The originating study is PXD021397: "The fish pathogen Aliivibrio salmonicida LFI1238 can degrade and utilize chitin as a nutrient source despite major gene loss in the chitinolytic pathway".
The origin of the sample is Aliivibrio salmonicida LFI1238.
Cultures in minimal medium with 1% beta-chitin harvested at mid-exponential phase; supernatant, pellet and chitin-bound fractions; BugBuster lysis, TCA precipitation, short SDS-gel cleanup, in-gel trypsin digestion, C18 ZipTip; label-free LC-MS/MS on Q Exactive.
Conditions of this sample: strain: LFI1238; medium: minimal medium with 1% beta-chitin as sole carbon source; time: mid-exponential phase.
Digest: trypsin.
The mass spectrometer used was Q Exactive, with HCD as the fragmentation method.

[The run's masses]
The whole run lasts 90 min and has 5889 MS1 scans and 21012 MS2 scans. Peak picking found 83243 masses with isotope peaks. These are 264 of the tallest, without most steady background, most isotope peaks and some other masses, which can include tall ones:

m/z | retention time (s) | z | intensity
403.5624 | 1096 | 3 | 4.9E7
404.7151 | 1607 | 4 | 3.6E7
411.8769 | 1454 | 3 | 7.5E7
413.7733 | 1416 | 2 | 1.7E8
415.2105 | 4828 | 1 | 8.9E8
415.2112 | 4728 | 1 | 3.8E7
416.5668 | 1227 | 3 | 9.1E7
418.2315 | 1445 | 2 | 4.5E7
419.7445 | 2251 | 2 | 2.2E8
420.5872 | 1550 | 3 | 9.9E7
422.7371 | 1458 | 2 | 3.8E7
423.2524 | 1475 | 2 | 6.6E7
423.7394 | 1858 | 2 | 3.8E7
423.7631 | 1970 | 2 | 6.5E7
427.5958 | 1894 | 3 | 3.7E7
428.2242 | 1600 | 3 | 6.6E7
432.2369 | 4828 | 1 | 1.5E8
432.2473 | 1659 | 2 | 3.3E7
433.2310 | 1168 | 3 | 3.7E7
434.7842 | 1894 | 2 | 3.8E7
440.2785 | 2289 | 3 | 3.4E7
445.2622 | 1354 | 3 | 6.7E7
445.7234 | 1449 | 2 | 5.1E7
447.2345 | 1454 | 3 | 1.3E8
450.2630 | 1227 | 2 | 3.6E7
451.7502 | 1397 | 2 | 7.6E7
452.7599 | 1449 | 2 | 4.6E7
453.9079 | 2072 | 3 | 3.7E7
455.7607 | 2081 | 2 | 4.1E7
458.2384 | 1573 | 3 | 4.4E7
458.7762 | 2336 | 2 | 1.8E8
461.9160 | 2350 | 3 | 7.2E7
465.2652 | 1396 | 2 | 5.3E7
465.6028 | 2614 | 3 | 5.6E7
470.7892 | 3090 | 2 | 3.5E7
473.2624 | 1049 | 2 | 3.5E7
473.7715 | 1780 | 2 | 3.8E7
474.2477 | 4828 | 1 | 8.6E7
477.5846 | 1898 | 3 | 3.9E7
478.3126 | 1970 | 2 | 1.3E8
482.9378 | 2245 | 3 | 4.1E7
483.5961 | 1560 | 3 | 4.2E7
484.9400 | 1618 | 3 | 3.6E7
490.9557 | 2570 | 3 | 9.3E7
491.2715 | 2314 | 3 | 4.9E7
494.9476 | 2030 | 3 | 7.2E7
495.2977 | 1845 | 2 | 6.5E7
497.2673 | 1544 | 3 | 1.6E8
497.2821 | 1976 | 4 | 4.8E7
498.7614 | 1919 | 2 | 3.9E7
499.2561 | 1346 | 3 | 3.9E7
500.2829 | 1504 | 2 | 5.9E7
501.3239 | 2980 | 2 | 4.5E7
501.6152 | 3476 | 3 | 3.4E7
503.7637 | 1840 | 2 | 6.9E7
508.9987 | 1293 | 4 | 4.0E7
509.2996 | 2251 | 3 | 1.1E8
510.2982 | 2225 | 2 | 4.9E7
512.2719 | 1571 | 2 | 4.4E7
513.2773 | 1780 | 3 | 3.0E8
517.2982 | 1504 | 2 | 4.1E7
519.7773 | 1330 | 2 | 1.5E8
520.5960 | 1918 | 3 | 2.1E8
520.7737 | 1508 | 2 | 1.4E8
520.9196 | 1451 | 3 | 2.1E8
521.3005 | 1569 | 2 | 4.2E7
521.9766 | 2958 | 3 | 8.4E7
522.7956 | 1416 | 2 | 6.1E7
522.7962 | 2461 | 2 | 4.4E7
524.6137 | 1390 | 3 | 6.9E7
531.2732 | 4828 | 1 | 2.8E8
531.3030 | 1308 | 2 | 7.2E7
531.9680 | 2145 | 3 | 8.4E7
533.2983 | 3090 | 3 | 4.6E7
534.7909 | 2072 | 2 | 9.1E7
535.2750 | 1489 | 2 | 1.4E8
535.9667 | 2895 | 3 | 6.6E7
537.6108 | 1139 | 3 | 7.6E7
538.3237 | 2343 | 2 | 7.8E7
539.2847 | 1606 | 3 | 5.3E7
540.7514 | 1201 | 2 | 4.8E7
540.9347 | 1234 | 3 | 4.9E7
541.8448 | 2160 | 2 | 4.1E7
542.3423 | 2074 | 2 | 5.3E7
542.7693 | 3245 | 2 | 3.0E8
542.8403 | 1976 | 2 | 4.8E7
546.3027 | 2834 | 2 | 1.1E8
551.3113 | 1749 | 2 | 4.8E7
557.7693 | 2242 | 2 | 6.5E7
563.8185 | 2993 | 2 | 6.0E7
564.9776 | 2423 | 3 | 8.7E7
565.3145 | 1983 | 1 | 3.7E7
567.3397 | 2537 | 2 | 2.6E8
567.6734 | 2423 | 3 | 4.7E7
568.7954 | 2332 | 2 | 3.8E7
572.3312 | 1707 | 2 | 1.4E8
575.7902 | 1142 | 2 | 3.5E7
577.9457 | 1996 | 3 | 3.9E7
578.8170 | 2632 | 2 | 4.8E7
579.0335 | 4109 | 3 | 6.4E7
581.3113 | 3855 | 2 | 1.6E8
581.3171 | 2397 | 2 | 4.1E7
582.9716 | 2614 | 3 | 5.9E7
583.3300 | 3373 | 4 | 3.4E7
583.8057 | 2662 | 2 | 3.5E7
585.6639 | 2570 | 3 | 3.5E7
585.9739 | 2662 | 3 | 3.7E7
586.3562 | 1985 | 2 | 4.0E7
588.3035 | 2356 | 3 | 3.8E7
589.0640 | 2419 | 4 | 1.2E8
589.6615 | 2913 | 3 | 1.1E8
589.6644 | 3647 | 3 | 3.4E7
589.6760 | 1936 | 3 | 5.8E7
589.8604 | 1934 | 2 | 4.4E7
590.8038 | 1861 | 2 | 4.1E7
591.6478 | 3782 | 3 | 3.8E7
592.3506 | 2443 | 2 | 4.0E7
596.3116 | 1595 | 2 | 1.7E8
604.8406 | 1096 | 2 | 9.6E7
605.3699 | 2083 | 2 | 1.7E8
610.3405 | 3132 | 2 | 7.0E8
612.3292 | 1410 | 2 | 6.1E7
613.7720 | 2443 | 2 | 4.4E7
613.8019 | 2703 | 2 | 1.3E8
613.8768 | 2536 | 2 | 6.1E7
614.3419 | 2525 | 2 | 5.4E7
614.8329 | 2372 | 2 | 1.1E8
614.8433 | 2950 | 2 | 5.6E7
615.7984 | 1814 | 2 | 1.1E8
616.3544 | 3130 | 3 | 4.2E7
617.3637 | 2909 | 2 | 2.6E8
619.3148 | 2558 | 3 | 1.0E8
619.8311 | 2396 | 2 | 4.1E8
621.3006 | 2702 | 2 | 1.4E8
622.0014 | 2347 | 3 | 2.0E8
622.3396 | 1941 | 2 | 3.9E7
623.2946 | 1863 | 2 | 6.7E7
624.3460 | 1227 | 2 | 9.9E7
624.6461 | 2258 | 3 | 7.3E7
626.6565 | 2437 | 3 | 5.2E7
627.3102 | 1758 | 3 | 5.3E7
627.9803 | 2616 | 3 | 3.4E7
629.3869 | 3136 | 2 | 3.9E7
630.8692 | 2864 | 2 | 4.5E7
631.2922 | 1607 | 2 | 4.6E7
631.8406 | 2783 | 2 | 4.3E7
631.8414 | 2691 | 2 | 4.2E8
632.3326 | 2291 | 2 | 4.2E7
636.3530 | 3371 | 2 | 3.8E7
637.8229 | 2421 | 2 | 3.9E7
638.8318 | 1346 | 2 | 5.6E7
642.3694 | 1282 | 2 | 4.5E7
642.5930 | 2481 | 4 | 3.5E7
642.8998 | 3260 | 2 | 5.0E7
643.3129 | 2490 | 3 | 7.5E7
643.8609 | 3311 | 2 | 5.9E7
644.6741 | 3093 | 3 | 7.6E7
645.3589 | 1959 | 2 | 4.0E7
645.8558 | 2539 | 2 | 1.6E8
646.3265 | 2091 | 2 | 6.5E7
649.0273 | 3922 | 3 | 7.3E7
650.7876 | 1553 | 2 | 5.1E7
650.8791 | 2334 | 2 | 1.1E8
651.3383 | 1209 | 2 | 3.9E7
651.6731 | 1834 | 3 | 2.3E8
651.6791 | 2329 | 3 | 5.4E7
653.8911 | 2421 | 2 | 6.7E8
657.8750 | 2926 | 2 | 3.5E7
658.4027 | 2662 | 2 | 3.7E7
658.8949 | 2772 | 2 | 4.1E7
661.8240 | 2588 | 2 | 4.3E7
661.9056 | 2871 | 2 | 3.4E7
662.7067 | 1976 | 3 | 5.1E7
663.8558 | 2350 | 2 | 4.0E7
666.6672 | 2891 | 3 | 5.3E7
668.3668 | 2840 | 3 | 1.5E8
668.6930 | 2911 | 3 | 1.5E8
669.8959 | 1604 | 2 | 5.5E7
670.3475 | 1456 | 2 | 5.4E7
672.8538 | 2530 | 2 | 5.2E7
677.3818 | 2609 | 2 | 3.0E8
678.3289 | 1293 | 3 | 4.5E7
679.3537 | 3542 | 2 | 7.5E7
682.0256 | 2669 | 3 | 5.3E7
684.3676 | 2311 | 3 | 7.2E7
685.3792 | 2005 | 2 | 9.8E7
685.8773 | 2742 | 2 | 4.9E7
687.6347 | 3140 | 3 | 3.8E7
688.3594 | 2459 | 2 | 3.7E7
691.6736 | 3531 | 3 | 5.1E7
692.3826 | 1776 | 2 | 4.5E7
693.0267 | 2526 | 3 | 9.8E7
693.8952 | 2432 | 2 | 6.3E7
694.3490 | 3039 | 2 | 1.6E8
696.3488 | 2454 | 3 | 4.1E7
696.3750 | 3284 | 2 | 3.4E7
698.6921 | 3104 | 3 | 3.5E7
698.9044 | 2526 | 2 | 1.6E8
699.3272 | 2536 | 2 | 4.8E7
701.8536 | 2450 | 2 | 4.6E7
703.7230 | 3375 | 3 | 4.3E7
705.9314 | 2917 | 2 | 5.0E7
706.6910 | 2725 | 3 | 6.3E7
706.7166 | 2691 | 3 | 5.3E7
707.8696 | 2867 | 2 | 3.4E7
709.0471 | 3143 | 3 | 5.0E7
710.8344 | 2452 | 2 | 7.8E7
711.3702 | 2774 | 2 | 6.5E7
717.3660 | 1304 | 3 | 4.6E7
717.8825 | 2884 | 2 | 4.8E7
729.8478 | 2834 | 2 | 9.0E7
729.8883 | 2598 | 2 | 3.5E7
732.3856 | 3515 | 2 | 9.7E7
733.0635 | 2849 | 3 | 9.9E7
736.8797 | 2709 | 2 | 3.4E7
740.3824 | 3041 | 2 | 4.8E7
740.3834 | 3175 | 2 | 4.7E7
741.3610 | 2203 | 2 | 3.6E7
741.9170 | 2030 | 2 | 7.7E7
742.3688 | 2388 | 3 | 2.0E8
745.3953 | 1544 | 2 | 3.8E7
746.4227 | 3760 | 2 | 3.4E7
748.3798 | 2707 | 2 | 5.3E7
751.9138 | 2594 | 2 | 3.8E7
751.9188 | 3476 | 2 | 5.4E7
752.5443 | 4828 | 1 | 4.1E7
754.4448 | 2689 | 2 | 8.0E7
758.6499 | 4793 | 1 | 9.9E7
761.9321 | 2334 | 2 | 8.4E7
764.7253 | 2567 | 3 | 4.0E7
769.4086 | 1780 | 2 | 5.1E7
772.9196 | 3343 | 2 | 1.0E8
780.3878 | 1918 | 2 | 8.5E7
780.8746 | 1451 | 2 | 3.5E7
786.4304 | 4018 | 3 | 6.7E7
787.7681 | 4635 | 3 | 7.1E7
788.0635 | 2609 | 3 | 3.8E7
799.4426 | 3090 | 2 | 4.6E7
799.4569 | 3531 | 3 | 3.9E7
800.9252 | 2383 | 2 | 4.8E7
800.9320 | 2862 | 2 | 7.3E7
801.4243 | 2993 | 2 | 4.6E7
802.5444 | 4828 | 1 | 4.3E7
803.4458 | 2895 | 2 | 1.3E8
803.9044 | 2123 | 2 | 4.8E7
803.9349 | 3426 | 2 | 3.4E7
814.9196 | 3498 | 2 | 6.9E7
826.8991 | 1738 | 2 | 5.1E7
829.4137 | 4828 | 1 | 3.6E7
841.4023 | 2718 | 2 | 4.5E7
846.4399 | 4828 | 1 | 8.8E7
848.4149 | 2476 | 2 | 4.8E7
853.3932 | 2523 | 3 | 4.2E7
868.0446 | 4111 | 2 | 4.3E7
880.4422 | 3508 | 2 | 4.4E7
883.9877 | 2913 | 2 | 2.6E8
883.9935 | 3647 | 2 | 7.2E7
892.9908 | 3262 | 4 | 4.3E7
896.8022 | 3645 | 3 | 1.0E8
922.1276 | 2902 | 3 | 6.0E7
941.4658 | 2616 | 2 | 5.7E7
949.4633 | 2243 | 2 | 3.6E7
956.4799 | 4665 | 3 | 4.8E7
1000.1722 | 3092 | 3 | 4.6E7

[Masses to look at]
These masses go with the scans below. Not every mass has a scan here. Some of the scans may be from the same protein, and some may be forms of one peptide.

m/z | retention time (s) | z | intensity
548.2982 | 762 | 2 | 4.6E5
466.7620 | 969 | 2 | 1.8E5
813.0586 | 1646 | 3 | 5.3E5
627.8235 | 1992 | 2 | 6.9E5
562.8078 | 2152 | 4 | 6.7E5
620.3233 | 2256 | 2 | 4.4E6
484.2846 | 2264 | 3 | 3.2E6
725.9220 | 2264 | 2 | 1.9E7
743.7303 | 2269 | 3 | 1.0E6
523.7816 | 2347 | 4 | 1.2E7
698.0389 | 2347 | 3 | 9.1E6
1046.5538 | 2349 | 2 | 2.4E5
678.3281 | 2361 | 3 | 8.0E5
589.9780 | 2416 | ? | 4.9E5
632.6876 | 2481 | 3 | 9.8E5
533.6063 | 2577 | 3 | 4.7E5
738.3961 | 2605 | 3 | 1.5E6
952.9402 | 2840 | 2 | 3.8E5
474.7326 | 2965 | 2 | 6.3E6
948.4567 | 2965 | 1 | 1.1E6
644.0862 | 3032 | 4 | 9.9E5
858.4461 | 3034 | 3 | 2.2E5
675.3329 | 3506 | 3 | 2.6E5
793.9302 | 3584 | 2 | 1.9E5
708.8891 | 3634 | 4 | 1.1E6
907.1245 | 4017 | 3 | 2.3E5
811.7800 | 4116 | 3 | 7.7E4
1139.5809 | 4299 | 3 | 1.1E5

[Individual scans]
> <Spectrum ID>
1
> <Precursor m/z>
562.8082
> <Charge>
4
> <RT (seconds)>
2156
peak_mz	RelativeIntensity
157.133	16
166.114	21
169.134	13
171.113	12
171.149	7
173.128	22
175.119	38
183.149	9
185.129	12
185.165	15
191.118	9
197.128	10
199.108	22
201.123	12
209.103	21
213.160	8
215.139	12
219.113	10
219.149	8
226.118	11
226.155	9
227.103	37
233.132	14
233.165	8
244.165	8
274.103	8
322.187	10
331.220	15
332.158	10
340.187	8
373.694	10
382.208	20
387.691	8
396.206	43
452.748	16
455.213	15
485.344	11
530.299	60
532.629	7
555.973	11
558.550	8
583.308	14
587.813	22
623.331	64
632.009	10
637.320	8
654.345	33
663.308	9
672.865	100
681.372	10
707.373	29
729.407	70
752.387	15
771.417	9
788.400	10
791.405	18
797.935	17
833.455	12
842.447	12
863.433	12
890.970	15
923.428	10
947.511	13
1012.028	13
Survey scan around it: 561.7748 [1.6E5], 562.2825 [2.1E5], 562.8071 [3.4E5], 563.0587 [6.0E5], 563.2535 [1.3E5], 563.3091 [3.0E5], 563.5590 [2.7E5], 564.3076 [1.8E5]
Labelled peaks: 157.133 (internal IA-CO), 166.114 (y2++), 171.113 (internal VA), 173.128 (internal SI-CO), 175.119 (y1), 185.129 (internal IA), 185.165 (internal LV-CO), 199.108 (internal PE-CO), 201.123 (internal SI), 209.103 (internal AH), 213.160 (internal LV), 226.155 (b2), 227.103 (internal PE), 274.103 (internal ADS), 322.187 (internal AHL), 331.220 (y2), 340.187 (internal PEL), 387.691 (b7-NH3++), 396.206 (b7++), 452.748 (b8++), 455.213 (internal PELD), 530.299 (y9++), 555.973 (y15+++), 558.550 (precursor-NH3++++), 583.308 (b5), 587.813 (y10++), 623.331 (y11++), 632.009 (y17+++), 637.320 (b6-NH3), 654.345 (b6), 663.308 (internal PELDAH), 672.865 (y12++), 707.373 (y19+++), 729.407 (y13++), 771.417 (y6-NH3), 791.405 (b7), 797.935 (y14++), 833.455 (y15++), 842.447 (y7-NH3), 890.970 (y16++), 947.511 (y17++), 1012.028 (y18++)
Candidate: KPELDAHLVADSIASQLERR (confidence 0.99)
Protein: Small ribosomal subunit protein uS3 (rpsC, B6EPT1)

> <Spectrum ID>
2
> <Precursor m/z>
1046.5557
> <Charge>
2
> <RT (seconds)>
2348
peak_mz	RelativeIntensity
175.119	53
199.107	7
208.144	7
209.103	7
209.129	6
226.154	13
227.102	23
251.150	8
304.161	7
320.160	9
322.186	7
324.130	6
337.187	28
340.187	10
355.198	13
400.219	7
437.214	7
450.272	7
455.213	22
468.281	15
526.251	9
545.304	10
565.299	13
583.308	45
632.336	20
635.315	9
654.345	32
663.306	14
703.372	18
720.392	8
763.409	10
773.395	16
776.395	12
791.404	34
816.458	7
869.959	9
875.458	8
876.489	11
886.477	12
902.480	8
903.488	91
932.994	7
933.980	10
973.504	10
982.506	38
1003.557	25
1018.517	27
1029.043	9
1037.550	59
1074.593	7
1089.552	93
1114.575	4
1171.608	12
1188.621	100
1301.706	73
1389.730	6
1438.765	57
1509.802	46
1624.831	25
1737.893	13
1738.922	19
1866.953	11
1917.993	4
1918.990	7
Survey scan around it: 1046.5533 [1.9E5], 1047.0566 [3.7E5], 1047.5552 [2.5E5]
Compared with scan 1, this peptide measures about 156.11 Da lighter. The peaks in common include scan 1's b2, b5, b6, b7 and y1. Shifted by that mass, divided by the ion's charge: that scan's y18++ to 933.980 (y17++ here).
Labelled peaks: 175.119 (y1), 199.107 (internal PE-CO), 208.144 (b2-H2O), 209.103 (internal AH), 209.129 (b2-NH3), 226.154 (b2), 227.102 (internal PE), 251.150 (internal HL), 304.161 (y2), 322.186 (internal AHL), 324.130 (internal DAH), 337.187 (b3-H2O), 340.187 (internal PEL), 355.198 (b3), 400.219 (y3-NH3), 437.214 (internal LDAH), 450.272 (b4-H2O), 455.213 (internal PELD), 468.281 (b4), 526.251 (internal PELDA), 545.304 (y4), 565.299 (b5-H2O), 583.308 (b5), 632.336 (y5), 654.345 (b6), 663.306 (internal PELDAH), 703.372 (y6), 763.409 (a7), 773.395 (b7-H2O), 791.404 (b7), 816.458 (y7), 886.477 (b8-H2O), 903.488 (y8), 933.980 (y17++), 973.504 (y18-H2O++), 982.506 (y18++), 1003.557 (b9), 1018.517 (y9), 1037.550 (precursor-H2O++), 1074.593 (b10), 1089.552 (y10), 1171.608 (b11-H2O), 1188.621 (y11), 1301.706 (y12), 1389.730 (b13), 1438.765 (y13), 1509.802 (y14), 1624.831 (y15), 1866.953 (y17), 1917.993 (b18), 1918.990 (b18 13C)
Candidate: KPELDAHLVADSIASQLER (confidence 0.99)
Protein: Small ribosomal subunit protein uS3 (rpsC, B6EPT1)

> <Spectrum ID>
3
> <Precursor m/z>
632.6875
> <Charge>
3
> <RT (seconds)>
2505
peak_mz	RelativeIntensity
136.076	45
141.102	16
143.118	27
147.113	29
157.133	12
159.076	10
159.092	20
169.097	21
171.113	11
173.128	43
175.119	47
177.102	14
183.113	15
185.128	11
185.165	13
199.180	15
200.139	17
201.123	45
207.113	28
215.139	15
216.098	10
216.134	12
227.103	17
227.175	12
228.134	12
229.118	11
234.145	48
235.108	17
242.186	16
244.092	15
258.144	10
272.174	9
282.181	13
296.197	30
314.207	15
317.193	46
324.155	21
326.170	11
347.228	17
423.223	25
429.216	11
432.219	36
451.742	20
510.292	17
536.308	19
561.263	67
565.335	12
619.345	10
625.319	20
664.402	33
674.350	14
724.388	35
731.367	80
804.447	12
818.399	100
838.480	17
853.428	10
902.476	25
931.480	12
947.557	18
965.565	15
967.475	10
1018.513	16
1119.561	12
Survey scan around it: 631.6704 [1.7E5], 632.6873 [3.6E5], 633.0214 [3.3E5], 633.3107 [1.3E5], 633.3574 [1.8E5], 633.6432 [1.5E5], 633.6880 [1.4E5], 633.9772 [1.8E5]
Labelled peaks: 175.119 (y1), 242.186 (b2), 258.144 (internal LSG), 296.197 (internal VLT-H2O), 314.207 (internal VLT), 317.193 (y3), 324.155 (internal PPE), 326.170 (internal PEV), 423.223 (internal PPEV), 432.219 (y4), 536.308 (internal PPEVL), 561.263 (y5), 565.335 (b5), 664.402 (b6), 674.350 (y6), 731.367 (y7), 818.399 (y8), 931.480 (y9), 947.557 (b9-H2O), 965.565 (b9), 1018.513 (y10), 1119.561 (y11)
Candidate: KIPPEVLTSLSGIEDAAR (confidence 0.99)
Protein: Lon protease (lon, B6EHK6)

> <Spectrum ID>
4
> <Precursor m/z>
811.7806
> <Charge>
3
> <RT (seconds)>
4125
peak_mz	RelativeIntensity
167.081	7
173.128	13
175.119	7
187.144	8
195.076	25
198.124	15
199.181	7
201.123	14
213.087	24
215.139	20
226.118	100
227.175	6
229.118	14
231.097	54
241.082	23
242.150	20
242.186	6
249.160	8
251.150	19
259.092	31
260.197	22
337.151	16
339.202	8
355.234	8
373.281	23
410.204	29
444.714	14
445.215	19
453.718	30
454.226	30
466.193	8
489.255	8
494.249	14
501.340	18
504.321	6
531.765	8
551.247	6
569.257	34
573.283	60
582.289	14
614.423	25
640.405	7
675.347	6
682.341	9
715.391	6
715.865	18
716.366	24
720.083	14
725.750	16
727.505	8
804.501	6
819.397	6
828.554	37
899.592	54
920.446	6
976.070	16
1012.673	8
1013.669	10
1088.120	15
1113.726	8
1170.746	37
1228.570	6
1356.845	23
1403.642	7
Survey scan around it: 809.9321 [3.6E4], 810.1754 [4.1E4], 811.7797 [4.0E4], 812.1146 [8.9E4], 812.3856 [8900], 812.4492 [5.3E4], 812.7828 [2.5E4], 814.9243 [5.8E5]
Labelled peaks: 187.144 (y3++), 231.097 (a2), 241.082 (b2-H2O), 242.186 (y2-H2O), 259.092 (b2), 260.197 (y2), 339.202 (internal PQL), 355.234 (internal ILQ), 373.281 (y3), 454.226 (internal PQLD), 466.193 (b4-H2O), 501.340 (y4), 569.257 (internal PQLDD), 614.423 (y5), 682.341 (internal PQLDDL), 725.750 (y20+++), 727.505 (y6), 828.554 (y7), 899.592 (y8), 1012.673 (y9), 1088.120 (y20++), 1113.726 (y10), 1170.746 (y11), 1356.845 (y13), 1403.642 (b13-H2O)
Candidate: EEPQLDDLHSVGTIATILQLLK (confidence 0.99)
Protein: Lon protease (lon, B6EHK6)

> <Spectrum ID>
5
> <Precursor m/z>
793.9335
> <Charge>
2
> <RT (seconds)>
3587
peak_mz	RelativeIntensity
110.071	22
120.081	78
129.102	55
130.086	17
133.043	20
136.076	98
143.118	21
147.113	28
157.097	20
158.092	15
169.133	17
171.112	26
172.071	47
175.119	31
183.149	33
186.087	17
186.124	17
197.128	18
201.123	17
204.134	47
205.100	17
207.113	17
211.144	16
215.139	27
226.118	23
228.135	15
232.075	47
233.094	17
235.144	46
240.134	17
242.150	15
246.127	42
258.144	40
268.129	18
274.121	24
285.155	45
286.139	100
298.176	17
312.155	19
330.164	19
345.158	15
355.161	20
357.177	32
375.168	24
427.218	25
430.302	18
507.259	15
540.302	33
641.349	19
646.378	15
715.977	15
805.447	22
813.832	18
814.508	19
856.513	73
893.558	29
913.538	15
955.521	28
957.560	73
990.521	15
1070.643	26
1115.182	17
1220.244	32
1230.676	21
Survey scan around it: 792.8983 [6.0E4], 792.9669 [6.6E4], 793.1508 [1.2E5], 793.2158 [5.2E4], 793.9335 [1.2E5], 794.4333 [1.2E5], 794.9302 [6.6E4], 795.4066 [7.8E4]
Labelled peaks: -
Candidate: not identified

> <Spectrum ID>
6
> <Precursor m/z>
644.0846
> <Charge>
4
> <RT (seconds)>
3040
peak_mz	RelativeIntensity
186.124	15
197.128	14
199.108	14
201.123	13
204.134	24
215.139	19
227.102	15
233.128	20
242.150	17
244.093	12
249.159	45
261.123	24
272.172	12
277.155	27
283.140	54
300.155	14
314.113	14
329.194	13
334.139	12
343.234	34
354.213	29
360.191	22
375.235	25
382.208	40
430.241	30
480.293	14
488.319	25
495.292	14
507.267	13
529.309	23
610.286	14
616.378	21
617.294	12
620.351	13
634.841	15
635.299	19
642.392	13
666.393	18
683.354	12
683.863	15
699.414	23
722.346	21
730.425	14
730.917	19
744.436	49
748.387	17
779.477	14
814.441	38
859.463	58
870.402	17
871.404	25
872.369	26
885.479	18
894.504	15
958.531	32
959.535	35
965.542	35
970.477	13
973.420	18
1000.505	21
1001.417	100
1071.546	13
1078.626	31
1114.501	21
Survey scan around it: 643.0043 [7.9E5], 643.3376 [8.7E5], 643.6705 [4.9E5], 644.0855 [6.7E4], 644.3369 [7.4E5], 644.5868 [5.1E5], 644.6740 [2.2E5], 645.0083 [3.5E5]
Labelled peaks: 283.140 (internal PAN), 300.155 (internal IAD), 343.234 (y3), 382.208 (internal PANV), 480.293 (y4), 495.292 (internal PANVI), 666.393 (y6), 779.477 (y7), 872.369 (b7), 894.504 (y8), 965.542 (y9), 973.420 (a8), 1001.417 (b8), 1078.626 (y10), 1114.501 (b9)
Candidate: DNERDLEEIPANVIADLSVHPVK (confidence 0.90)
Protein: Lon protease (lon, B6EHK6)

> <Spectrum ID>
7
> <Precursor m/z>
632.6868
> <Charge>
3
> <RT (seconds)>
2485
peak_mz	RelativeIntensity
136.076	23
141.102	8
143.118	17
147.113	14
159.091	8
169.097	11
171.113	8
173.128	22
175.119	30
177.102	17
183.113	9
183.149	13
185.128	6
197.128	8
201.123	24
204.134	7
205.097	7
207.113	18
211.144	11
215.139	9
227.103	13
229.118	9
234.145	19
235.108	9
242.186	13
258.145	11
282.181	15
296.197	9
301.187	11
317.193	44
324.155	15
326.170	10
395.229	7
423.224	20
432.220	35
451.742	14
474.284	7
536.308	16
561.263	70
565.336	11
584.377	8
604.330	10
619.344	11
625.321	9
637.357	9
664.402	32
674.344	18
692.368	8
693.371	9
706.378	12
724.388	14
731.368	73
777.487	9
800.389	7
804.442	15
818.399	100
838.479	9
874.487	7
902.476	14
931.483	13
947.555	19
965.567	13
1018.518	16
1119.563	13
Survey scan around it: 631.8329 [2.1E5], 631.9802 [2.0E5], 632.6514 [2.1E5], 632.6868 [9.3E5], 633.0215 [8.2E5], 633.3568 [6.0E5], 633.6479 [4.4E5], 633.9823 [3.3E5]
Same precursor as scan 3 and at about the same time. The peaks in common include scan 3's y4, y5, y6, y7, y8, y9, y10 and y11.
Labelled peaks: 143.118 (internal GI-CO), 171.113 (internal GI), 173.128 (internal SL-CO), 175.119 (y1), 183.113 (internal SL-H2O), 183.149 (internal IP-CO), 197.128 (internal LT-H2O), 201.123 (internal SL), 211.144 (internal IP), 215.139 (internal LT), 227.103 (internal PE), 229.118 (internal EV), 242.186 (b2), 258.145 (internal LSG), 317.193 (y3), 324.155 (internal PPE), 326.170 (internal PEV), 423.224 (internal PPEV), 432.220 (y4), 474.284 (b9-H2O++), 536.308 (internal PPEVL), 561.263 (y5), 565.336 (b5), 637.357 (internal PPEVLT), 664.402 (b6), 674.344 (y6), 731.368 (y7), 777.487 (b7), 800.389 (y8-H2O), 818.399 (y8), 931.483 (y9), 947.555 (b9-H2O), 965.567 (b9), 1018.518 (y10), 1119.563 (y11)
Candidate: KIPPEVLTSLSGIEDAAR (confidence 0.99)
Protein: Lon protease (lon, B6EHK6)

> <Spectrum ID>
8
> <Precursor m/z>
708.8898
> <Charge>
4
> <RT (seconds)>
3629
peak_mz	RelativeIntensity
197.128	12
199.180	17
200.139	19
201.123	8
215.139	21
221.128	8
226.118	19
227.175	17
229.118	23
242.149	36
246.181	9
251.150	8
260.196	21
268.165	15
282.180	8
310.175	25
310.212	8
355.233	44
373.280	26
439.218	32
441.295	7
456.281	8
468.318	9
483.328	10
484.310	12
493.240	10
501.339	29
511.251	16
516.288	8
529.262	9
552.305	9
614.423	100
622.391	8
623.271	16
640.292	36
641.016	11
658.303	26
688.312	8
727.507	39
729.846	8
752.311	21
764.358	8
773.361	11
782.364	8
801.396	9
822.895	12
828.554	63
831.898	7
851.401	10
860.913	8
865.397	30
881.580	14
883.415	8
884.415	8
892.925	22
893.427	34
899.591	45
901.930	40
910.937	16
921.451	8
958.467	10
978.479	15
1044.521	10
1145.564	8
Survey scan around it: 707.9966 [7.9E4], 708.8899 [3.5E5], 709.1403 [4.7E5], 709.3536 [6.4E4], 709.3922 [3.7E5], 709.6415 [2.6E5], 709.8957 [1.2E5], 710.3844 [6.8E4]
Against scan 4, the neutral mass is about 399.21 Da heavier. Shared peaks include scan 4's y2, y3, y4, y5, y6, y7 and y8. Shifted by that mass: that scan's b2 to 658.303 (b6 here).
Labelled peaks: 197.128 (internal TI-H2O), 199.180 (internal IL-CO), 200.139 (internal AK), 201.123 (internal LD-CO), 215.139 (internal TI), 226.118 (internal PQ), 227.175 (internal IL), 229.118 (internal LD), 242.149 (internal QL), 251.150 (internal LH), 260.196 (y2), 355.233 (internal ILQ), 373.280 (y3), 441.295 (y8-H2O++), 456.281 (internal TILQ), 468.318 (internal ILQL), 483.328 (y4-H2O), 484.310 (y4-NH3), 501.339 (y4), 511.251 (b5-H2O), 529.262 (b5), 614.423 (y5), 640.292 (b6-H2O), 658.303 (b6), 727.507 (y6), 729.846 (b13-H2O++), 773.361 (b14-H2O++), 782.364 (b14++), 822.895 (b15-H2O++), 828.554 (y7), 831.898 (b15++), 851.401 (b16-H2O++), 865.397 (b8-H2O), 881.580 (y8-H2O), 883.415 (b8), 884.415 (b8 13C), 899.591 (y8), 901.930 (b17-H2O++), 910.937 (b17++), 958.467 (b18-H2O++), 978.479 (b9-H2O), 1044.521 (b20-H2O++)
Candidate: EAAKEEPQLDDLHSVGTIATILQLLK (confidence 0.99)
Protein: Lon protease (lon, B6EHK6)

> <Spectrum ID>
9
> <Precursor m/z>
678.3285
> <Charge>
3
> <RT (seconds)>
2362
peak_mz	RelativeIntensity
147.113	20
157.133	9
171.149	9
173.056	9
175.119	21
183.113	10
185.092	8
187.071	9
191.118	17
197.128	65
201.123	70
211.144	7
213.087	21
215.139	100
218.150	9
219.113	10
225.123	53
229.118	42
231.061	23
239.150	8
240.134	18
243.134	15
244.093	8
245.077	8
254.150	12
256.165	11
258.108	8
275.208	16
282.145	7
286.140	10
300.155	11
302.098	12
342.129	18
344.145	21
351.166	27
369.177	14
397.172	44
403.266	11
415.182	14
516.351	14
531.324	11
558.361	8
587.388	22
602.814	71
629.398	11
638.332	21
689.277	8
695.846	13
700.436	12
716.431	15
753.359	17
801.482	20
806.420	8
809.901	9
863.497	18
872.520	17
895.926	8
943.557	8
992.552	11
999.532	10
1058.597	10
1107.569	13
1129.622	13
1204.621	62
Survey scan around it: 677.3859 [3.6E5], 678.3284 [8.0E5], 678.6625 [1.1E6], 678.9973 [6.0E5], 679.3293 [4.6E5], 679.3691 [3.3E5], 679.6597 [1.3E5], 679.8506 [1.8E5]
Labelled peaks: 147.113 (y1), 173.056 (internal GD), 185.092 (internal PD-CO), 187.071 (internal DA), 201.123 (internal DL-CO), 213.087 (internal PD), 215.139 (a2), 225.123 (b2-H2O), 229.118 (internal DL), 231.061 (internal DD), 243.134 (b2), 245.077 (internal DE), 275.208 (y2), 282.145 (b3-H2O), 286.140 (internal LGD), 300.155 (b3), 302.098 (internal DDA), 342.129 (internal PDE), 344.145 (internal DLD), 397.172 (b4-H2O), 403.266 (y3), 415.182 (b4), 516.351 (y4), 587.388 (y5), 602.814 (y10++), 638.332 (y11++), 689.277 (internal PDEFEA), 695.846 (y12++), 716.431 (y6), 753.359 (y13++), 809.901 (y14++), 863.497 (y7), 895.926 (y16++), 1107.569 (y9), 1204.621 (y10)
Candidate: ELGDLDDAPDEFEALQKK (confidence 0.99)
Protein: Lon protease (lon, B6EHK6)

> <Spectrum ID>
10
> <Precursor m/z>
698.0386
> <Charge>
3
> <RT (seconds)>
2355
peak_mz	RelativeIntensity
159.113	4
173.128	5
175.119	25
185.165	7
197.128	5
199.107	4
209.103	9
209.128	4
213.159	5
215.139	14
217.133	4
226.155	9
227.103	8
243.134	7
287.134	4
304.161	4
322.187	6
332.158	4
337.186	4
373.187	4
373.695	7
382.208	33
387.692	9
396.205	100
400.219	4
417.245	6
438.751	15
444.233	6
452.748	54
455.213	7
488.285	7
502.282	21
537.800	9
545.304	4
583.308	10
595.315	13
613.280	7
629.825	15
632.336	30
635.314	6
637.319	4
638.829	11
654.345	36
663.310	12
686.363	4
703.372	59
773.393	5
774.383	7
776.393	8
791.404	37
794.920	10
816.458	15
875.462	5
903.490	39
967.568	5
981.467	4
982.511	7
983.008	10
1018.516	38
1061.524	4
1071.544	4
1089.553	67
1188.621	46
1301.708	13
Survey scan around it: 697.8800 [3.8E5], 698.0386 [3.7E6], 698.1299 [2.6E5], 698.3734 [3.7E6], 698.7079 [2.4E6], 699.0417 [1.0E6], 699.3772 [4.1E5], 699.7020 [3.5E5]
The same neutral mass as scan 2, at another charge and at about the same time. Recurring here: scan 2's y6, y7, y8, y9, y10, y11, y12 and y18++.
Labelled peaks: 175.119 (y1), 185.165 (internal LV-CO), 199.107 (internal PE-CO), 209.103 (internal AH), 209.128 (y3++), 213.159 (internal LV), 215.139 (internal EL-CO), 226.155 (b2), 227.103 (internal PE), 243.134 (internal EL), 287.134 (y2-NH3), 304.161 (y2), 322.187 (internal AHL), 337.186 (b3-H2O), 387.692 (b7-NH3++), 396.205 (b7++), 400.219 (y3-NH3), 417.245 (y3), 444.233 (b8-NH3++), 452.748 (b8++), 455.213 (internal PELD), 502.282 (b9++), 537.800 (b10++), 545.304 (y4), 583.308 (b5), 595.315 (b11++), 629.825 (b12-H2O++), 632.336 (y5), 637.319 (b6-NH3), 638.829 (b12++), 654.345 (b6), 663.310 (internal PELDAH), 686.363 (b13-H2O++), 703.372 (y6), 773.393 (b7-H2O), 774.383 (b7-NH3), 791.404 (b7), 816.458 (y7), 903.490 (y8), 982.511 (y18++), 983.008 (y18++ 13C), 1018.516 (y9), 1071.544 (y10-H2O), 1089.553 (y10), 1188.621 (y11), 1301.708 (y12)
Candidate: KPELDAHLVADSIASQLER (confidence 0.99)
Protein: Small ribosomal subunit protein uS3 (rpsC, B6EPT1)

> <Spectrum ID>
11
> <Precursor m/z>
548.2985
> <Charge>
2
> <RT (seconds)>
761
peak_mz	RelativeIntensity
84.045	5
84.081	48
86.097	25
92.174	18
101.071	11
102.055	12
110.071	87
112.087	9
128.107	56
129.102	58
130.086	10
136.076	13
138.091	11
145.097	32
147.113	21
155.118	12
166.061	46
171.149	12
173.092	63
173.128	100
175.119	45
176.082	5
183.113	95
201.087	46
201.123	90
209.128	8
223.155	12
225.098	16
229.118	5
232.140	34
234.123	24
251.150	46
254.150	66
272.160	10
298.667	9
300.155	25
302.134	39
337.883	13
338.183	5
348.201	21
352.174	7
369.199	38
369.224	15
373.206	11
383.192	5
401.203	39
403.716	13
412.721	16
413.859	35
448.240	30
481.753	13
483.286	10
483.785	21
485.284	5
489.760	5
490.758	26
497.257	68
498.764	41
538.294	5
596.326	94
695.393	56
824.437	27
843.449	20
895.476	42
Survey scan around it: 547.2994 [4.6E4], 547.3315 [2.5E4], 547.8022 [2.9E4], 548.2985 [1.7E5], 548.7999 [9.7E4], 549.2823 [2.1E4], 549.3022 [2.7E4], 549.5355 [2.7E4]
Labelled peaks: 84.045 (imm E-H2O), 101.071 (imm Q), 102.055 (imm E), 110.071 (imm H), 112.087 (imm R-NH3), 145.097 (internal TA-CO), 173.092 (internal TA), 173.128 (a2), 175.119 (y1), 183.113 (b2-H2O), 201.087 (internal AE), 201.123 (b2), 229.118 (internal EV), 232.140 (y2), 254.150 (b3-H2O), 272.160 (b3), 298.667 (y5++), 300.155 (internal AEV), 302.134 (internal TAE), 348.201 (y6++), 352.174 (y3-NH3), 369.199 (y3), 373.206 (a4), 383.192 (b4-H2O), 401.203 (b4), 403.716 (y7-H2O++), 412.721 (y7++), 448.240 (y8++), 489.760 (y9-H2O++), 497.257 (y4), 498.764 (y9++), 596.326 (y5), 695.393 (y6), 824.437 (y7), 895.476 (y8)
Candidate: VTAEVVQHGR (confidence 0.99)
Protein: Large ribosomal subunit protein bL21 (rplU, B6EL41)

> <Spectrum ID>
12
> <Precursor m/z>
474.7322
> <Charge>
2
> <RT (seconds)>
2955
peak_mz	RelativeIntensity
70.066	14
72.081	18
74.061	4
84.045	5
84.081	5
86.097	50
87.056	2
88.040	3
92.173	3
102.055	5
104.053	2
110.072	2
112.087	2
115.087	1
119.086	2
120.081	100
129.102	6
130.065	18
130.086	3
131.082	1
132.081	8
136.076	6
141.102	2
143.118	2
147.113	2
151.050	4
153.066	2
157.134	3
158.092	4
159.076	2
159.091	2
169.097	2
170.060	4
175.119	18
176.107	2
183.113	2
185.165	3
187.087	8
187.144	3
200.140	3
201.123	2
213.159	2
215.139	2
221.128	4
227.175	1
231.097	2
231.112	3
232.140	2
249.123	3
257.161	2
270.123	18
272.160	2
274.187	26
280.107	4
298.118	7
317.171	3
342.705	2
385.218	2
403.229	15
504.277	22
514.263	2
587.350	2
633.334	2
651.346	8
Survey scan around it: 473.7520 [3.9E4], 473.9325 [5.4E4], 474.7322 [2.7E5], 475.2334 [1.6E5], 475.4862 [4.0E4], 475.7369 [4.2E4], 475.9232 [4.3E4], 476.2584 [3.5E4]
Labelled peaks: 72.081 (imm V), 74.061 (imm T), 84.045 (a1), 102.055 (imm E), 112.087 (imm R-NH3), 120.081 (imm F), 158.092 (y1-NH3), 159.091 (imm W), 175.119 (y1), 221.128 (internal FT-CO), 231.097 (internal TE), 231.112 (internal FT-H2O), 249.123 (internal FT), 257.161 (y2-NH3), 270.123 (a2), 274.187 (y2), 280.107 (b2-H2O), 298.118 (b2), 317.171 (y5-H2O++), 385.218 (y3-H2O), 403.229 (y3), 504.277 (y4), 633.334 (y5-H2O), 651.346 (y5)
Candidate: [Gln->pyro-Glu]-QWFTEVR (confidence 0.99)
Protein: Large ribosomal subunit protein bL21 (rplU, B6EL41)

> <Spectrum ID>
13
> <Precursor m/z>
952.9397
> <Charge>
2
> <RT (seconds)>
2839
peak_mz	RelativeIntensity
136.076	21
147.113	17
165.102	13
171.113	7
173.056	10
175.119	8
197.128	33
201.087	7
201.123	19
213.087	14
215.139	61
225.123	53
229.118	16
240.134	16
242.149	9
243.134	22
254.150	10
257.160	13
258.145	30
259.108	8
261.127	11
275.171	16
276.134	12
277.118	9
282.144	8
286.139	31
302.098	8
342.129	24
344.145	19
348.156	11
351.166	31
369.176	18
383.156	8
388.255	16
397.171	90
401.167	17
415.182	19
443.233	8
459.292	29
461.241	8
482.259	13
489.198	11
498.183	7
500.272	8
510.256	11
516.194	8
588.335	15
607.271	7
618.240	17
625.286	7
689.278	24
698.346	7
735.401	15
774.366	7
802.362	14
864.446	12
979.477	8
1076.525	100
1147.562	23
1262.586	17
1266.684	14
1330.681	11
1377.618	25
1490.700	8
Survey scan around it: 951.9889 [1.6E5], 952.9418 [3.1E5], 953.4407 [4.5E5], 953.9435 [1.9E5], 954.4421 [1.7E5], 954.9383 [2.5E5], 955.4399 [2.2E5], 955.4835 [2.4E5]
Relative to scan 9, this peptide measures about 128.10 Da lighter. The peaks in common include that scan's b2, b4 and y1. Moved by the same mass: that scan's y3 to 275.171 (y2 here), y4 to 388.255 (y3 here), y5 to 459.292 (y4 here), y6 to 588.335 (y5 here), y7 to 735.401 (y6 here).
Labelled peaks: 147.113 (y1), 171.113 (internal LG), 173.056 (internal GD), 201.087 (internal EA), 201.123 (internal DL-CO), 213.087 (internal PD), 215.139 (a2), 225.123 (b2-H2O), 229.118 (internal DL), 242.149 (internal LQ), 243.134 (b2), 257.160 (y2-H2O), 258.145 (y2-NH3), 259.108 (internal EF-H2O), 275.171 (y2), 277.118 (internal EF), 282.144 (b3-H2O), 286.139 (internal LGD), 302.098 (internal DDA), 342.129 (internal PDE), 344.145 (internal DLD), 348.156 (internal FEA), 388.255 (y3), 397.171 (b4-H2O), 401.167 (internal GDLD), 415.182 (b4), 459.292 (y4), 461.241 (internal FEAL), 489.198 (internal PDEF), 510.256 (b5-H2O), 588.335 (y5), 618.240 (internal PDEFE), 625.286 (b6-H2O), 689.278 (internal PDEFEA), 735.401 (y6), 864.446 (y7), 979.477 (y8), 1076.525 (y9), 1147.562 (y10), 1262.586 (y11), 1377.618 (y12), 1490.700 (y13)
Candidate: ELGDLDDAPDEFEALQK (confidence 0.99)
Protein: Lon protease (lon, B6EHK6)

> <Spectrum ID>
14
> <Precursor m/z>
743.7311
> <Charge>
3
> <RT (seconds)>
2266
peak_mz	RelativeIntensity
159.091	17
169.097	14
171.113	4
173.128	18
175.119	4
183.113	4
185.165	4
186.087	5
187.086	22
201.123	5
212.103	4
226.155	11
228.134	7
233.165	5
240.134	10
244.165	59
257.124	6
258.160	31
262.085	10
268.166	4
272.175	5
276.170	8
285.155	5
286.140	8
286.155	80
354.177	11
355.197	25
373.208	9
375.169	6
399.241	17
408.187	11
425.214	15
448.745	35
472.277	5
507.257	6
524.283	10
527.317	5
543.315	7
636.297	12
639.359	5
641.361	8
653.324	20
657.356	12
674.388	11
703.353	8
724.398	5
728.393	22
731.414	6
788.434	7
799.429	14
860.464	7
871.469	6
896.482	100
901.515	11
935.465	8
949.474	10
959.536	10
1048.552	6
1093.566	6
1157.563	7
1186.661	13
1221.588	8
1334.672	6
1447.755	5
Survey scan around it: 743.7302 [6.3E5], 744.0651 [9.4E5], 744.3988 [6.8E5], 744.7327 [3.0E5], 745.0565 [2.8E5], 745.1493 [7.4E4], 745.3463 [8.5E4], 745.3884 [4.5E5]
Labelled peaks: 159.091 (imm W), 169.097 (internal PA), 171.113 (internal LG), 186.087 (internal AN), 226.155 (y2-H2O), 228.134 (internal LGG), 240.134 (internal PAA), 244.165 (y2), 257.124 (internal AAN), 258.160 (a2), 262.085 (internal GGM[Oxidation]), 276.170 (internal FK), 285.155 (internal NAV), 286.140 (internal GEV), 286.155 (b2), 354.177 (internal PAAN), 355.197 (y3-H2O), 373.208 (y3), 375.169 (internal LGGM[Oxidation]), 399.241 (b3), 425.214 (internal PAANA), 448.745 (y9++), 472.277 (y4), 524.283 (internal PAANAV), 543.315 (y5), 657.356 (y6), 728.393 (y7), 799.429 (y8), 860.464 (b7), 896.482 (y9), 959.536 (b8), 1093.566 (y12-CH4SO), 1157.563 (y12), 1186.661 (b11)
Candidate: VWIFKGEVLGGM[Oxidation]PAANAVEPK (confidence 0.99)
Protein: Small ribosomal subunit protein uS3 (rpsC, B6EPT1)

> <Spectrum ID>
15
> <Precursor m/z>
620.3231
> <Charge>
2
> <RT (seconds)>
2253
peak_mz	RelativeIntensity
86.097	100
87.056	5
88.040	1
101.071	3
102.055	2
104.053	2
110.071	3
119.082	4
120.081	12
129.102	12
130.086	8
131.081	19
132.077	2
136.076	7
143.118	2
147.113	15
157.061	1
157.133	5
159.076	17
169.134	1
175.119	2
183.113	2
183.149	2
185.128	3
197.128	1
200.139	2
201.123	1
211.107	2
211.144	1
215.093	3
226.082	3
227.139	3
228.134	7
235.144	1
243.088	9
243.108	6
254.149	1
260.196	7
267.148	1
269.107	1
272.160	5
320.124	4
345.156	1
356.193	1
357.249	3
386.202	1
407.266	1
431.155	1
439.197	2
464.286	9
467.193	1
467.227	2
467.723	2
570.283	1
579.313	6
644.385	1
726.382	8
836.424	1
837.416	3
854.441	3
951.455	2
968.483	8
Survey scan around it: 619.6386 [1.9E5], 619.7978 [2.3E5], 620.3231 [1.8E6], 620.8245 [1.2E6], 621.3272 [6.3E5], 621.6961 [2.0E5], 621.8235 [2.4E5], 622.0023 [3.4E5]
Labelled peaks: 86.097 (imm L/I), 87.056 (imm N), 88.040 (imm D), 101.071 (imm Q), 120.081 (imm F), 129.102 (y1-H2O), 130.086 (y1-NH3), 131.081 (a2), 147.113 (y1), 157.133 (internal AI-CO), 159.076 (b2), 185.128 (internal AI), 200.139 (internal IN-CO), 228.134 (internal IN), 243.108 (internal NQ), 254.149 (b3-H2O), 260.196 (y2), 272.160 (b3), 320.124 (internal FDG), 356.193 (internal INQ), 386.202 (b4), 407.266 (y3), 464.286 (y4), 467.193 (internal FDGF), 579.313 (y5), 726.382 (y6), 836.424 (y7-H2O), 837.416 (y7-NH3), 854.441 (y7), 951.455 (y8-NH3), 968.483 (y8)
Candidate: SAINQFDGFIK (confidence 0.99)
Protein: Lon protease (lon, B6EHK6)

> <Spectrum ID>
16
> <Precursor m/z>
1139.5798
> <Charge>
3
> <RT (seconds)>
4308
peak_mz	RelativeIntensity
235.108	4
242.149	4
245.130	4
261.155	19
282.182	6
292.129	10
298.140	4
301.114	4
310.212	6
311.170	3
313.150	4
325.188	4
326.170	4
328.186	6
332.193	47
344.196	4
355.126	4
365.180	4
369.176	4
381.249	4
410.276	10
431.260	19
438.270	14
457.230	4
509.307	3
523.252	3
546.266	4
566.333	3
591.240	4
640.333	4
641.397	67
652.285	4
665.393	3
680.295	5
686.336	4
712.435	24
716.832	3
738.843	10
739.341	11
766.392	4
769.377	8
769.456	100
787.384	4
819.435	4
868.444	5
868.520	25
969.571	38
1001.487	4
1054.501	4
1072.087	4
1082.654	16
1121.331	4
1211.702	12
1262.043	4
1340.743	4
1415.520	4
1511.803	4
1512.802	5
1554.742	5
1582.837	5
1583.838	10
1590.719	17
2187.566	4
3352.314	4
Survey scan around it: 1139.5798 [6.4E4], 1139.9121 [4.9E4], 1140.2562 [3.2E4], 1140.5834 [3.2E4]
Labelled peaks: 245.130 (internal LM), 261.155 (y3), 282.182 (internal APL), 301.114 (internal NGE), 310.212 (internal PLV), 325.188 (internal VGAP), 328.186 (b3), 332.193 (y4), 381.249 (internal APLV), 431.260 (y5), 438.270 (internal PLVAG), 457.230 (b4), 641.397 (y7), 686.336 (b7), 712.435 (y8), 769.377 (b8-H2O), 769.456 (y9), 787.384 (b8), 868.444 (b9-H2O), 868.520 (y10), 969.571 (y11), 1001.487 (b10), 1082.654 (y12), 1211.702 (y13), 1340.743 (y14), 1511.803 (y16), 1512.802 (y16 13C), 1582.837 (y17), 1583.838 (y17 13C)
Candidate: LDVETGATVDFDNVLMIANGEEITVGAPLVAGGK picked at isotope +1 (confidence 0.65); or LDVETGATVDFDNVLMIAN[Deamidated]GEEITVGAPLVAGGK (confidence 0.15); or LDVETGATVDFDN[Deamidated]VLMIANGEEITVGAPLVAGGK (confidence 0.15)
Protein: Large ribosomal subunit protein bL21 (rplU, B6EL41)

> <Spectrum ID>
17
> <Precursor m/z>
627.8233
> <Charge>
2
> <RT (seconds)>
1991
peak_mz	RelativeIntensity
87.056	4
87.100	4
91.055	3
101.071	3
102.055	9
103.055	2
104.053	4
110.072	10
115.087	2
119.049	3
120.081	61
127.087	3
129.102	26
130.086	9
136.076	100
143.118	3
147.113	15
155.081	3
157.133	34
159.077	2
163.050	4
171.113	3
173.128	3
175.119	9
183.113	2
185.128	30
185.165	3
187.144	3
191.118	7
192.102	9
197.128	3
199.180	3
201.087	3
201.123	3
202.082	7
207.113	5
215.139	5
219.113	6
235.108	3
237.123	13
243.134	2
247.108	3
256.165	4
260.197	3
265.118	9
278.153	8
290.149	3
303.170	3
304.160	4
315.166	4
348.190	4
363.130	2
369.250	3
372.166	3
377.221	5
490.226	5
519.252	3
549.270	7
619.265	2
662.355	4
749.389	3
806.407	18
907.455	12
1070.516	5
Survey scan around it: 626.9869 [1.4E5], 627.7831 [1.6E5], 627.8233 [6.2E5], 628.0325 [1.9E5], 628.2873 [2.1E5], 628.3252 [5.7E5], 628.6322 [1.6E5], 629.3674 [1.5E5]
Labelled peaks: 104.053 (imm M), 129.102 (y1-H2O), 130.086 (y1-NH3), 136.076 (imm Y), 143.118 (internal LG-CO), 147.113 (y1), 157.133 (a2), 159.077 (internal TG), 171.113 (internal LG), 173.128 (internal SL-CO), 183.113 (internal SL-H2O), 185.128 (b2), 201.123 (internal SL), 207.113 (internal AY-CO), 235.108 (internal AY), 237.123 (internal YT-CO), 247.108 (internal YT-H2O), 265.118 (internal YT), 278.153 (y2), 315.166 (internal GSLG), 348.190 (b3), 377.221 (y3), 549.270 (y5), 662.355 (y6), 749.389 (y7), 806.407 (y8), 907.455 (y9), 1070.516 (y10)
Candidate: LAYTGSLGDVMK (confidence 0.99)
Protein: Lon protease (lon, B6EHK6)

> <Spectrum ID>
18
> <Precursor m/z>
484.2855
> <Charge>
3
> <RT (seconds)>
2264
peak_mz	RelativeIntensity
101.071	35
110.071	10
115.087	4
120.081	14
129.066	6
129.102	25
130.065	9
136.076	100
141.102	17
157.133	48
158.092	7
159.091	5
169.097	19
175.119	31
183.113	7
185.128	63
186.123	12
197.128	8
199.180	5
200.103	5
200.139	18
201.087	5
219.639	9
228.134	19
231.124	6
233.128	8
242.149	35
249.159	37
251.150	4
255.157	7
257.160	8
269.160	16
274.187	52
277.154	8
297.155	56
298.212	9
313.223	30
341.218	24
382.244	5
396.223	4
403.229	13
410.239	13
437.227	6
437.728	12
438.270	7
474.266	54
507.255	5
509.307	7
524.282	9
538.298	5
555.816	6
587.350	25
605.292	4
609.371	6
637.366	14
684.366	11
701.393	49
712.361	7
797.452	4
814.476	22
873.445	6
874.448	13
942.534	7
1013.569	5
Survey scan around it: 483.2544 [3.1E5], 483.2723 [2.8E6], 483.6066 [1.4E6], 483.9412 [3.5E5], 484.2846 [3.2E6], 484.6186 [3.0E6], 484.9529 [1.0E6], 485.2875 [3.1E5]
Labelled peaks: 101.071 (imm Q), 129.066 (internal AG), 141.102 (internal PA-CO), 157.133 (a2), 158.092 (y1-NH3), 169.097 (internal PA), 175.119 (y1), 185.128 (b2), 197.128 (internal VP), 200.103 (internal AQ), 200.139 (internal IN-CO), 201.087 (internal AE), 228.134 (internal IN), 242.149 (b3), 257.160 (y2-NH3), 274.187 (y2), 297.155 (internal PAQ), 313.223 (a4), 341.218 (b4), 396.223 (internal VPAQ), 403.229 (y3), 410.239 (internal PAQI), 438.270 (b5), 474.266 (y4), 509.307 (b6), 524.282 (internal PAQIN), 555.816 (y10++), 587.350 (y5), 609.371 (a7), 637.366 (b7), 684.366 (y6-NH3), 701.393 (y6), 797.452 (y7-NH3), 814.476 (y7), 942.534 (y8), 1013.569 (y9)
Candidate: IAGVPAQINIAEVR (confidence 0.99)
Protein: Small ribosomal subunit protein uS3 (rpsC, B6EPT1)

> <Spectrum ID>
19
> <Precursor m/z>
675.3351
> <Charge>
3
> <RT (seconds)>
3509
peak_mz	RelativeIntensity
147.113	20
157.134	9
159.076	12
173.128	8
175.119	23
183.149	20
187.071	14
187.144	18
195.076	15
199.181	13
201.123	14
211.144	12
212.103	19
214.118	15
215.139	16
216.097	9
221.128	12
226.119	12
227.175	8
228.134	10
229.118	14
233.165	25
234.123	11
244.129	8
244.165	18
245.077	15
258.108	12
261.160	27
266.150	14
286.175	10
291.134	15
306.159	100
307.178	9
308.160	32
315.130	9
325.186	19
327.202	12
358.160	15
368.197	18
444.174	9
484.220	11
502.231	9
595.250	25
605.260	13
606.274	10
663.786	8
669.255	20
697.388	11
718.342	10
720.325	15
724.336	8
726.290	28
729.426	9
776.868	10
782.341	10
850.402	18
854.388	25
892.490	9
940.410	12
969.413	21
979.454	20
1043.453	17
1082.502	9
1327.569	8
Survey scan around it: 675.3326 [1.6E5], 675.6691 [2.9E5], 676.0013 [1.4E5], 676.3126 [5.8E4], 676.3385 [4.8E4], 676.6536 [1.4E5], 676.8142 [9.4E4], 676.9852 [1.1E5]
Labelled peaks: 175.119 (y1), 195.076 (b2-NH3), 212.103 (b2), 306.159 (y2), 307.178 (b3-H2O), 308.160 (b3-NH3), 325.186 (b3), 358.160 (internal LDE), 595.250 (y5), 606.274 (y10++), 663.786 (y11++), 720.325 (y12++), 726.290 (y6), 776.868 (y13++), 850.402 (y14++), 854.388 (y7), 969.413 (y8), 1082.502 (y9)
Candidate: NPLFLLDEIDKMSSDMR (confidence 0.99)
Protein: Lon protease (lon, B6EHK6)
Apparently also in the isolation window: GEQELLNTVNFIMDEM[Oxidation]K (3+, m/z 676.32): 147.113 (y1), 187.071 (b2), 315.130 (b3), 444.174 (b4), 669.255 (y5), 782.341 (y6), 1043.453 (y8)

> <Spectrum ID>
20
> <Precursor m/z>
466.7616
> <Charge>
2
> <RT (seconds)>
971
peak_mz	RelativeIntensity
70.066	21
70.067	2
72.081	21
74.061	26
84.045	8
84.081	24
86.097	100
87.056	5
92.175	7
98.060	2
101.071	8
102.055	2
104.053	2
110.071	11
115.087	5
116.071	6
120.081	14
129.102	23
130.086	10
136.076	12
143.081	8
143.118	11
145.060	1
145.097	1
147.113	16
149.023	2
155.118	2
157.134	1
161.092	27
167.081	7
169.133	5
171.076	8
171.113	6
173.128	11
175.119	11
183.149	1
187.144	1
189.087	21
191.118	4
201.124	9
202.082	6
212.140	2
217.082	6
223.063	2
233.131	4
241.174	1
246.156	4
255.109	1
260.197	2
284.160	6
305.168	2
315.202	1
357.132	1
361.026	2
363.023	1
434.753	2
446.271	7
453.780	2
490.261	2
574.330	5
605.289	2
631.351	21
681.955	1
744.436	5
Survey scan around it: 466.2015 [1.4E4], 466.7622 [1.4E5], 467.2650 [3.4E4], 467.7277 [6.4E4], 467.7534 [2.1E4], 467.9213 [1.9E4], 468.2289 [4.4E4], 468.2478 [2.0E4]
Labelled peaks: 74.061 (a1), 84.045 (imm Q-NH3), 86.097 (imm L/I), 101.071 (imm Q), 143.118 (internal LG-CO), 161.092 (a2), 171.076 (b2-H2O), 171.113 (internal LG), 173.128 (internal SL-CO), 175.119 (y1), 189.087 (b2), 201.124 (internal SL), 246.156 (y2), 284.160 (b3-H2O), 446.271 (y4), 574.330 (y5), 631.351 (y6), 744.436 (y7)
Candidate: TSLGQSIAR (confidence 0.99)
Protein: Lon protease (lon, B6EHK6)

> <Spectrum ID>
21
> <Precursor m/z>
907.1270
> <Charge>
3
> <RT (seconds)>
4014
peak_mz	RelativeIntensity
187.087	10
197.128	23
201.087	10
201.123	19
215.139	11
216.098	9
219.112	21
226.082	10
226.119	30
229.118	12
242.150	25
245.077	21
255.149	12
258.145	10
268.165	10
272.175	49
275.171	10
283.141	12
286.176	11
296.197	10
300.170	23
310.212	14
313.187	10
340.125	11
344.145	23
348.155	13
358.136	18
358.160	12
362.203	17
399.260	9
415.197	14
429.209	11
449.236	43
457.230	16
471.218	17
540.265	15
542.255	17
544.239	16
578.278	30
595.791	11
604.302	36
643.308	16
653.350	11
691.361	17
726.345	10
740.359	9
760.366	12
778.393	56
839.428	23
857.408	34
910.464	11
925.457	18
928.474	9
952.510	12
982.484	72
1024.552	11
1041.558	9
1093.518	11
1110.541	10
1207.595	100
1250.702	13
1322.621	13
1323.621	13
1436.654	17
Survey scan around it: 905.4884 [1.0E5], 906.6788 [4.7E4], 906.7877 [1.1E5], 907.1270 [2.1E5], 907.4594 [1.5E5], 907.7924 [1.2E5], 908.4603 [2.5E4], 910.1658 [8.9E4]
Labelled peaks: 197.128 (internal LT-H2O), 201.123 (internal SL), 215.139 (internal LT), 216.098 (internal SQ), 226.119 (internal PQ), 229.118 (internal ID), 242.150 (internal LQ), 245.077 (internal DE), 258.145 (y2-NH3), 268.165 (internal TLA-H2O), 272.175 (a2), 275.171 (y2), 283.141 (internal PQG), 286.176 (internal TLA), 300.170 (b2), 313.187 (internal ALQ), 344.145 (internal DEV), 358.136 (internal QND), 358.160 (internal IDE), 362.203 (y3), 399.260 (internal LTLA), 415.197 (b3), 449.236 (y4), 457.230 (internal IDEV), 471.218 (internal LQND), 544.239 (b4), 578.278 (y5), 595.791 (y11-NH3++), 604.302 (y11++), 643.308 (b5), 691.361 (y6), 778.393 (y7), 839.428 (b7-H2O), 925.457 (y8), 952.510 (b8-H2O), 982.484 (y9), 1041.558 (b9), 1093.518 (y10-NH3), 1110.541 (y10), 1207.595 (y11), 1322.621 (y12), 1323.621 (y12 13C), 1436.654 (y13)
Candidate: WIDEVLTLALQNDPQGFSLESSQK picked at isotope +1 (confidence 0.98)
Protein: Lon protease (lon, B6EHK6)

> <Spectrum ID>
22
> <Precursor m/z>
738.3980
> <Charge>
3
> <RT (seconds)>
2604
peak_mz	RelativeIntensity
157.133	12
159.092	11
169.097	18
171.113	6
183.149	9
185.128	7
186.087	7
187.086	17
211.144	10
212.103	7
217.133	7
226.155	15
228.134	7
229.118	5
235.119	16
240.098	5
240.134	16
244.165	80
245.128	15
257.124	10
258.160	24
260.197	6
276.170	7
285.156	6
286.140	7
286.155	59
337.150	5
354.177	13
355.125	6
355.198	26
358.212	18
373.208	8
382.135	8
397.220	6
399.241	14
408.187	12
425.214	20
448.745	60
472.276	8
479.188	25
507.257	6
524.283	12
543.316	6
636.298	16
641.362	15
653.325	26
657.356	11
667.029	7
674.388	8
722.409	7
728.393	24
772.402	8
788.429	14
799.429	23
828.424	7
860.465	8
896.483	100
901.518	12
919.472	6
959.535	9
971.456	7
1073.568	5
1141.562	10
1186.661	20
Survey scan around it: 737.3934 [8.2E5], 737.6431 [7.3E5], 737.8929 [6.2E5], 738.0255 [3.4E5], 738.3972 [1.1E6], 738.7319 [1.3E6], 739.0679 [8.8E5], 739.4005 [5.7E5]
Compared with scan 14, the neutral mass is about 16.00 Da lighter. Shared peaks include scan 14's y3, y4, y5, y6, y7, y8, y9 and y9++. Shifted by that mass: that scan's y12 to 1141.562.
Labelled peaks: 159.092 (imm W), 169.097 (internal PA), 171.113 (internal LG), 186.087 (internal AN), 226.155 (y2-H2O), 228.134 (internal LGG), 229.118 (internal EV), 240.134 (internal PAA), 244.165 (y2), 257.124 (internal AAN), 258.160 (a2), 276.170 (internal FK), 285.156 (internal NAV), 286.140 (internal GEV), 286.155 (b2), 354.177 (internal PAAN), 355.198 (y3-H2O), 373.208 (y3), 399.241 (b3), 425.214 (internal PAANA), 448.745 (y9++), 472.276 (y4), 524.283 (internal PAANAV), 543.316 (y5), 657.356 (y6), 728.393 (y7), 799.429 (y8), 860.465 (b7), 896.483 (y9), 959.535 (b8), 1141.562 (y12), 1186.661 (b11)
Candidate: VWIFKGEVLGGMPAANAVEPK (confidence 0.99)
Protein: Small ribosomal subunit protein uS3 (rpsC, B6EPT1)

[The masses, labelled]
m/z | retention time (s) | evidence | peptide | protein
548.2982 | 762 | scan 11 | VTAEVVQHGR | rplU
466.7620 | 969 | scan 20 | TSLGQSIAR | lon
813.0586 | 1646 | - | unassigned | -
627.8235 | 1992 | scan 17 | LAYTGSLGDVMK | lon
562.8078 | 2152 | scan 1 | KPELDAHLVADSIASQLERR | rpsC
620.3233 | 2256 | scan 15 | SAINQFDGFIK | lon
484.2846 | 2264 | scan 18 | IAGVPAQINIAEVR | rpsC
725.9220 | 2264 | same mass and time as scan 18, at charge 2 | IAGVPAQINIAEVR | rpsC
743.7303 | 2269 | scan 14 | VWIFKGEVLGGM[Oxidation]PAANAVEPK | rpsC
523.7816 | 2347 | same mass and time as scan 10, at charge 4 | KPELDAHLVADSIASQLER | rpsC
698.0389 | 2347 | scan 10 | KPELDAHLVADSIASQLER | rpsC
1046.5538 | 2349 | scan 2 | KPELDAHLVADSIASQLER | rpsC
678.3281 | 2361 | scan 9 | ELGDLDDAPDEFEALQKK | lon
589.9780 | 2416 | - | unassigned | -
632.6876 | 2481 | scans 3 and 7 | KIPPEVLTSLSGIEDAAR | lon
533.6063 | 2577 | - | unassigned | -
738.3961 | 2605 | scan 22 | VWIFKGEVLGGMPAANAVEPK | rpsC
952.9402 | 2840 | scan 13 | ELGDLDDAPDEFEALQK | lon
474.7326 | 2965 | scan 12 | [Gln->pyro-Glu]-QWFTEVR | rplU
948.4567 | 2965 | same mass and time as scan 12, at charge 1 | [Gln->pyro-Glu]-QWFTEVR | rplU
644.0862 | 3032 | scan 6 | DNERDLEEIPANVIADLSVHPVK | lon
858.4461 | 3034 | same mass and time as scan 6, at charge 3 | DNERDLEEIPANVIADLSVHPVK | lon
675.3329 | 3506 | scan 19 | NPLFLLDEIDKMSSDMR | lon
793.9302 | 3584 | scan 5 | unassigned | -
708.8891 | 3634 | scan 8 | EAAKEEPQLDDLHSVGTIATILQLLK | lon
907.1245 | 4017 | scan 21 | WIDEVLTLALQNDPQGFSLESSQK picked at isotope +1 | lon
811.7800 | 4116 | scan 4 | EEPQLDDLHSVGTIATILQLLK | lon
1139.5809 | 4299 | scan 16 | LDVETGATVDFDNVLMIANGEEITVGAPLVAGGK picked at isotope +1 (uncertain) | rplU

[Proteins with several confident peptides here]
- Scans 1, 2, 10, 14, 18 and 22: 4 peptides of Small ribosomal subunit protein uS3 (rpsC, B6EPT1). These scans cover residues 94-127 and 200-220 of its 232 residues.
- Scans 3, 4, 6, 7, 8, 9, 13, 15, 17, 19, 20 and 21: 11 peptides of Lon protease (lon, B6EHK6). These scans cover residues 57-82, 132-142, 146-163, 239-256, 362-370, 416-432, 623-634 and 738-784 of its 787 residues.
- Scans 11, 12 and 16: 3 peptides of Large ribosomal subunit protein bL21 (rplU, B6EL41). These scans cover residues 25-68 and 91-97 of its 103 residues.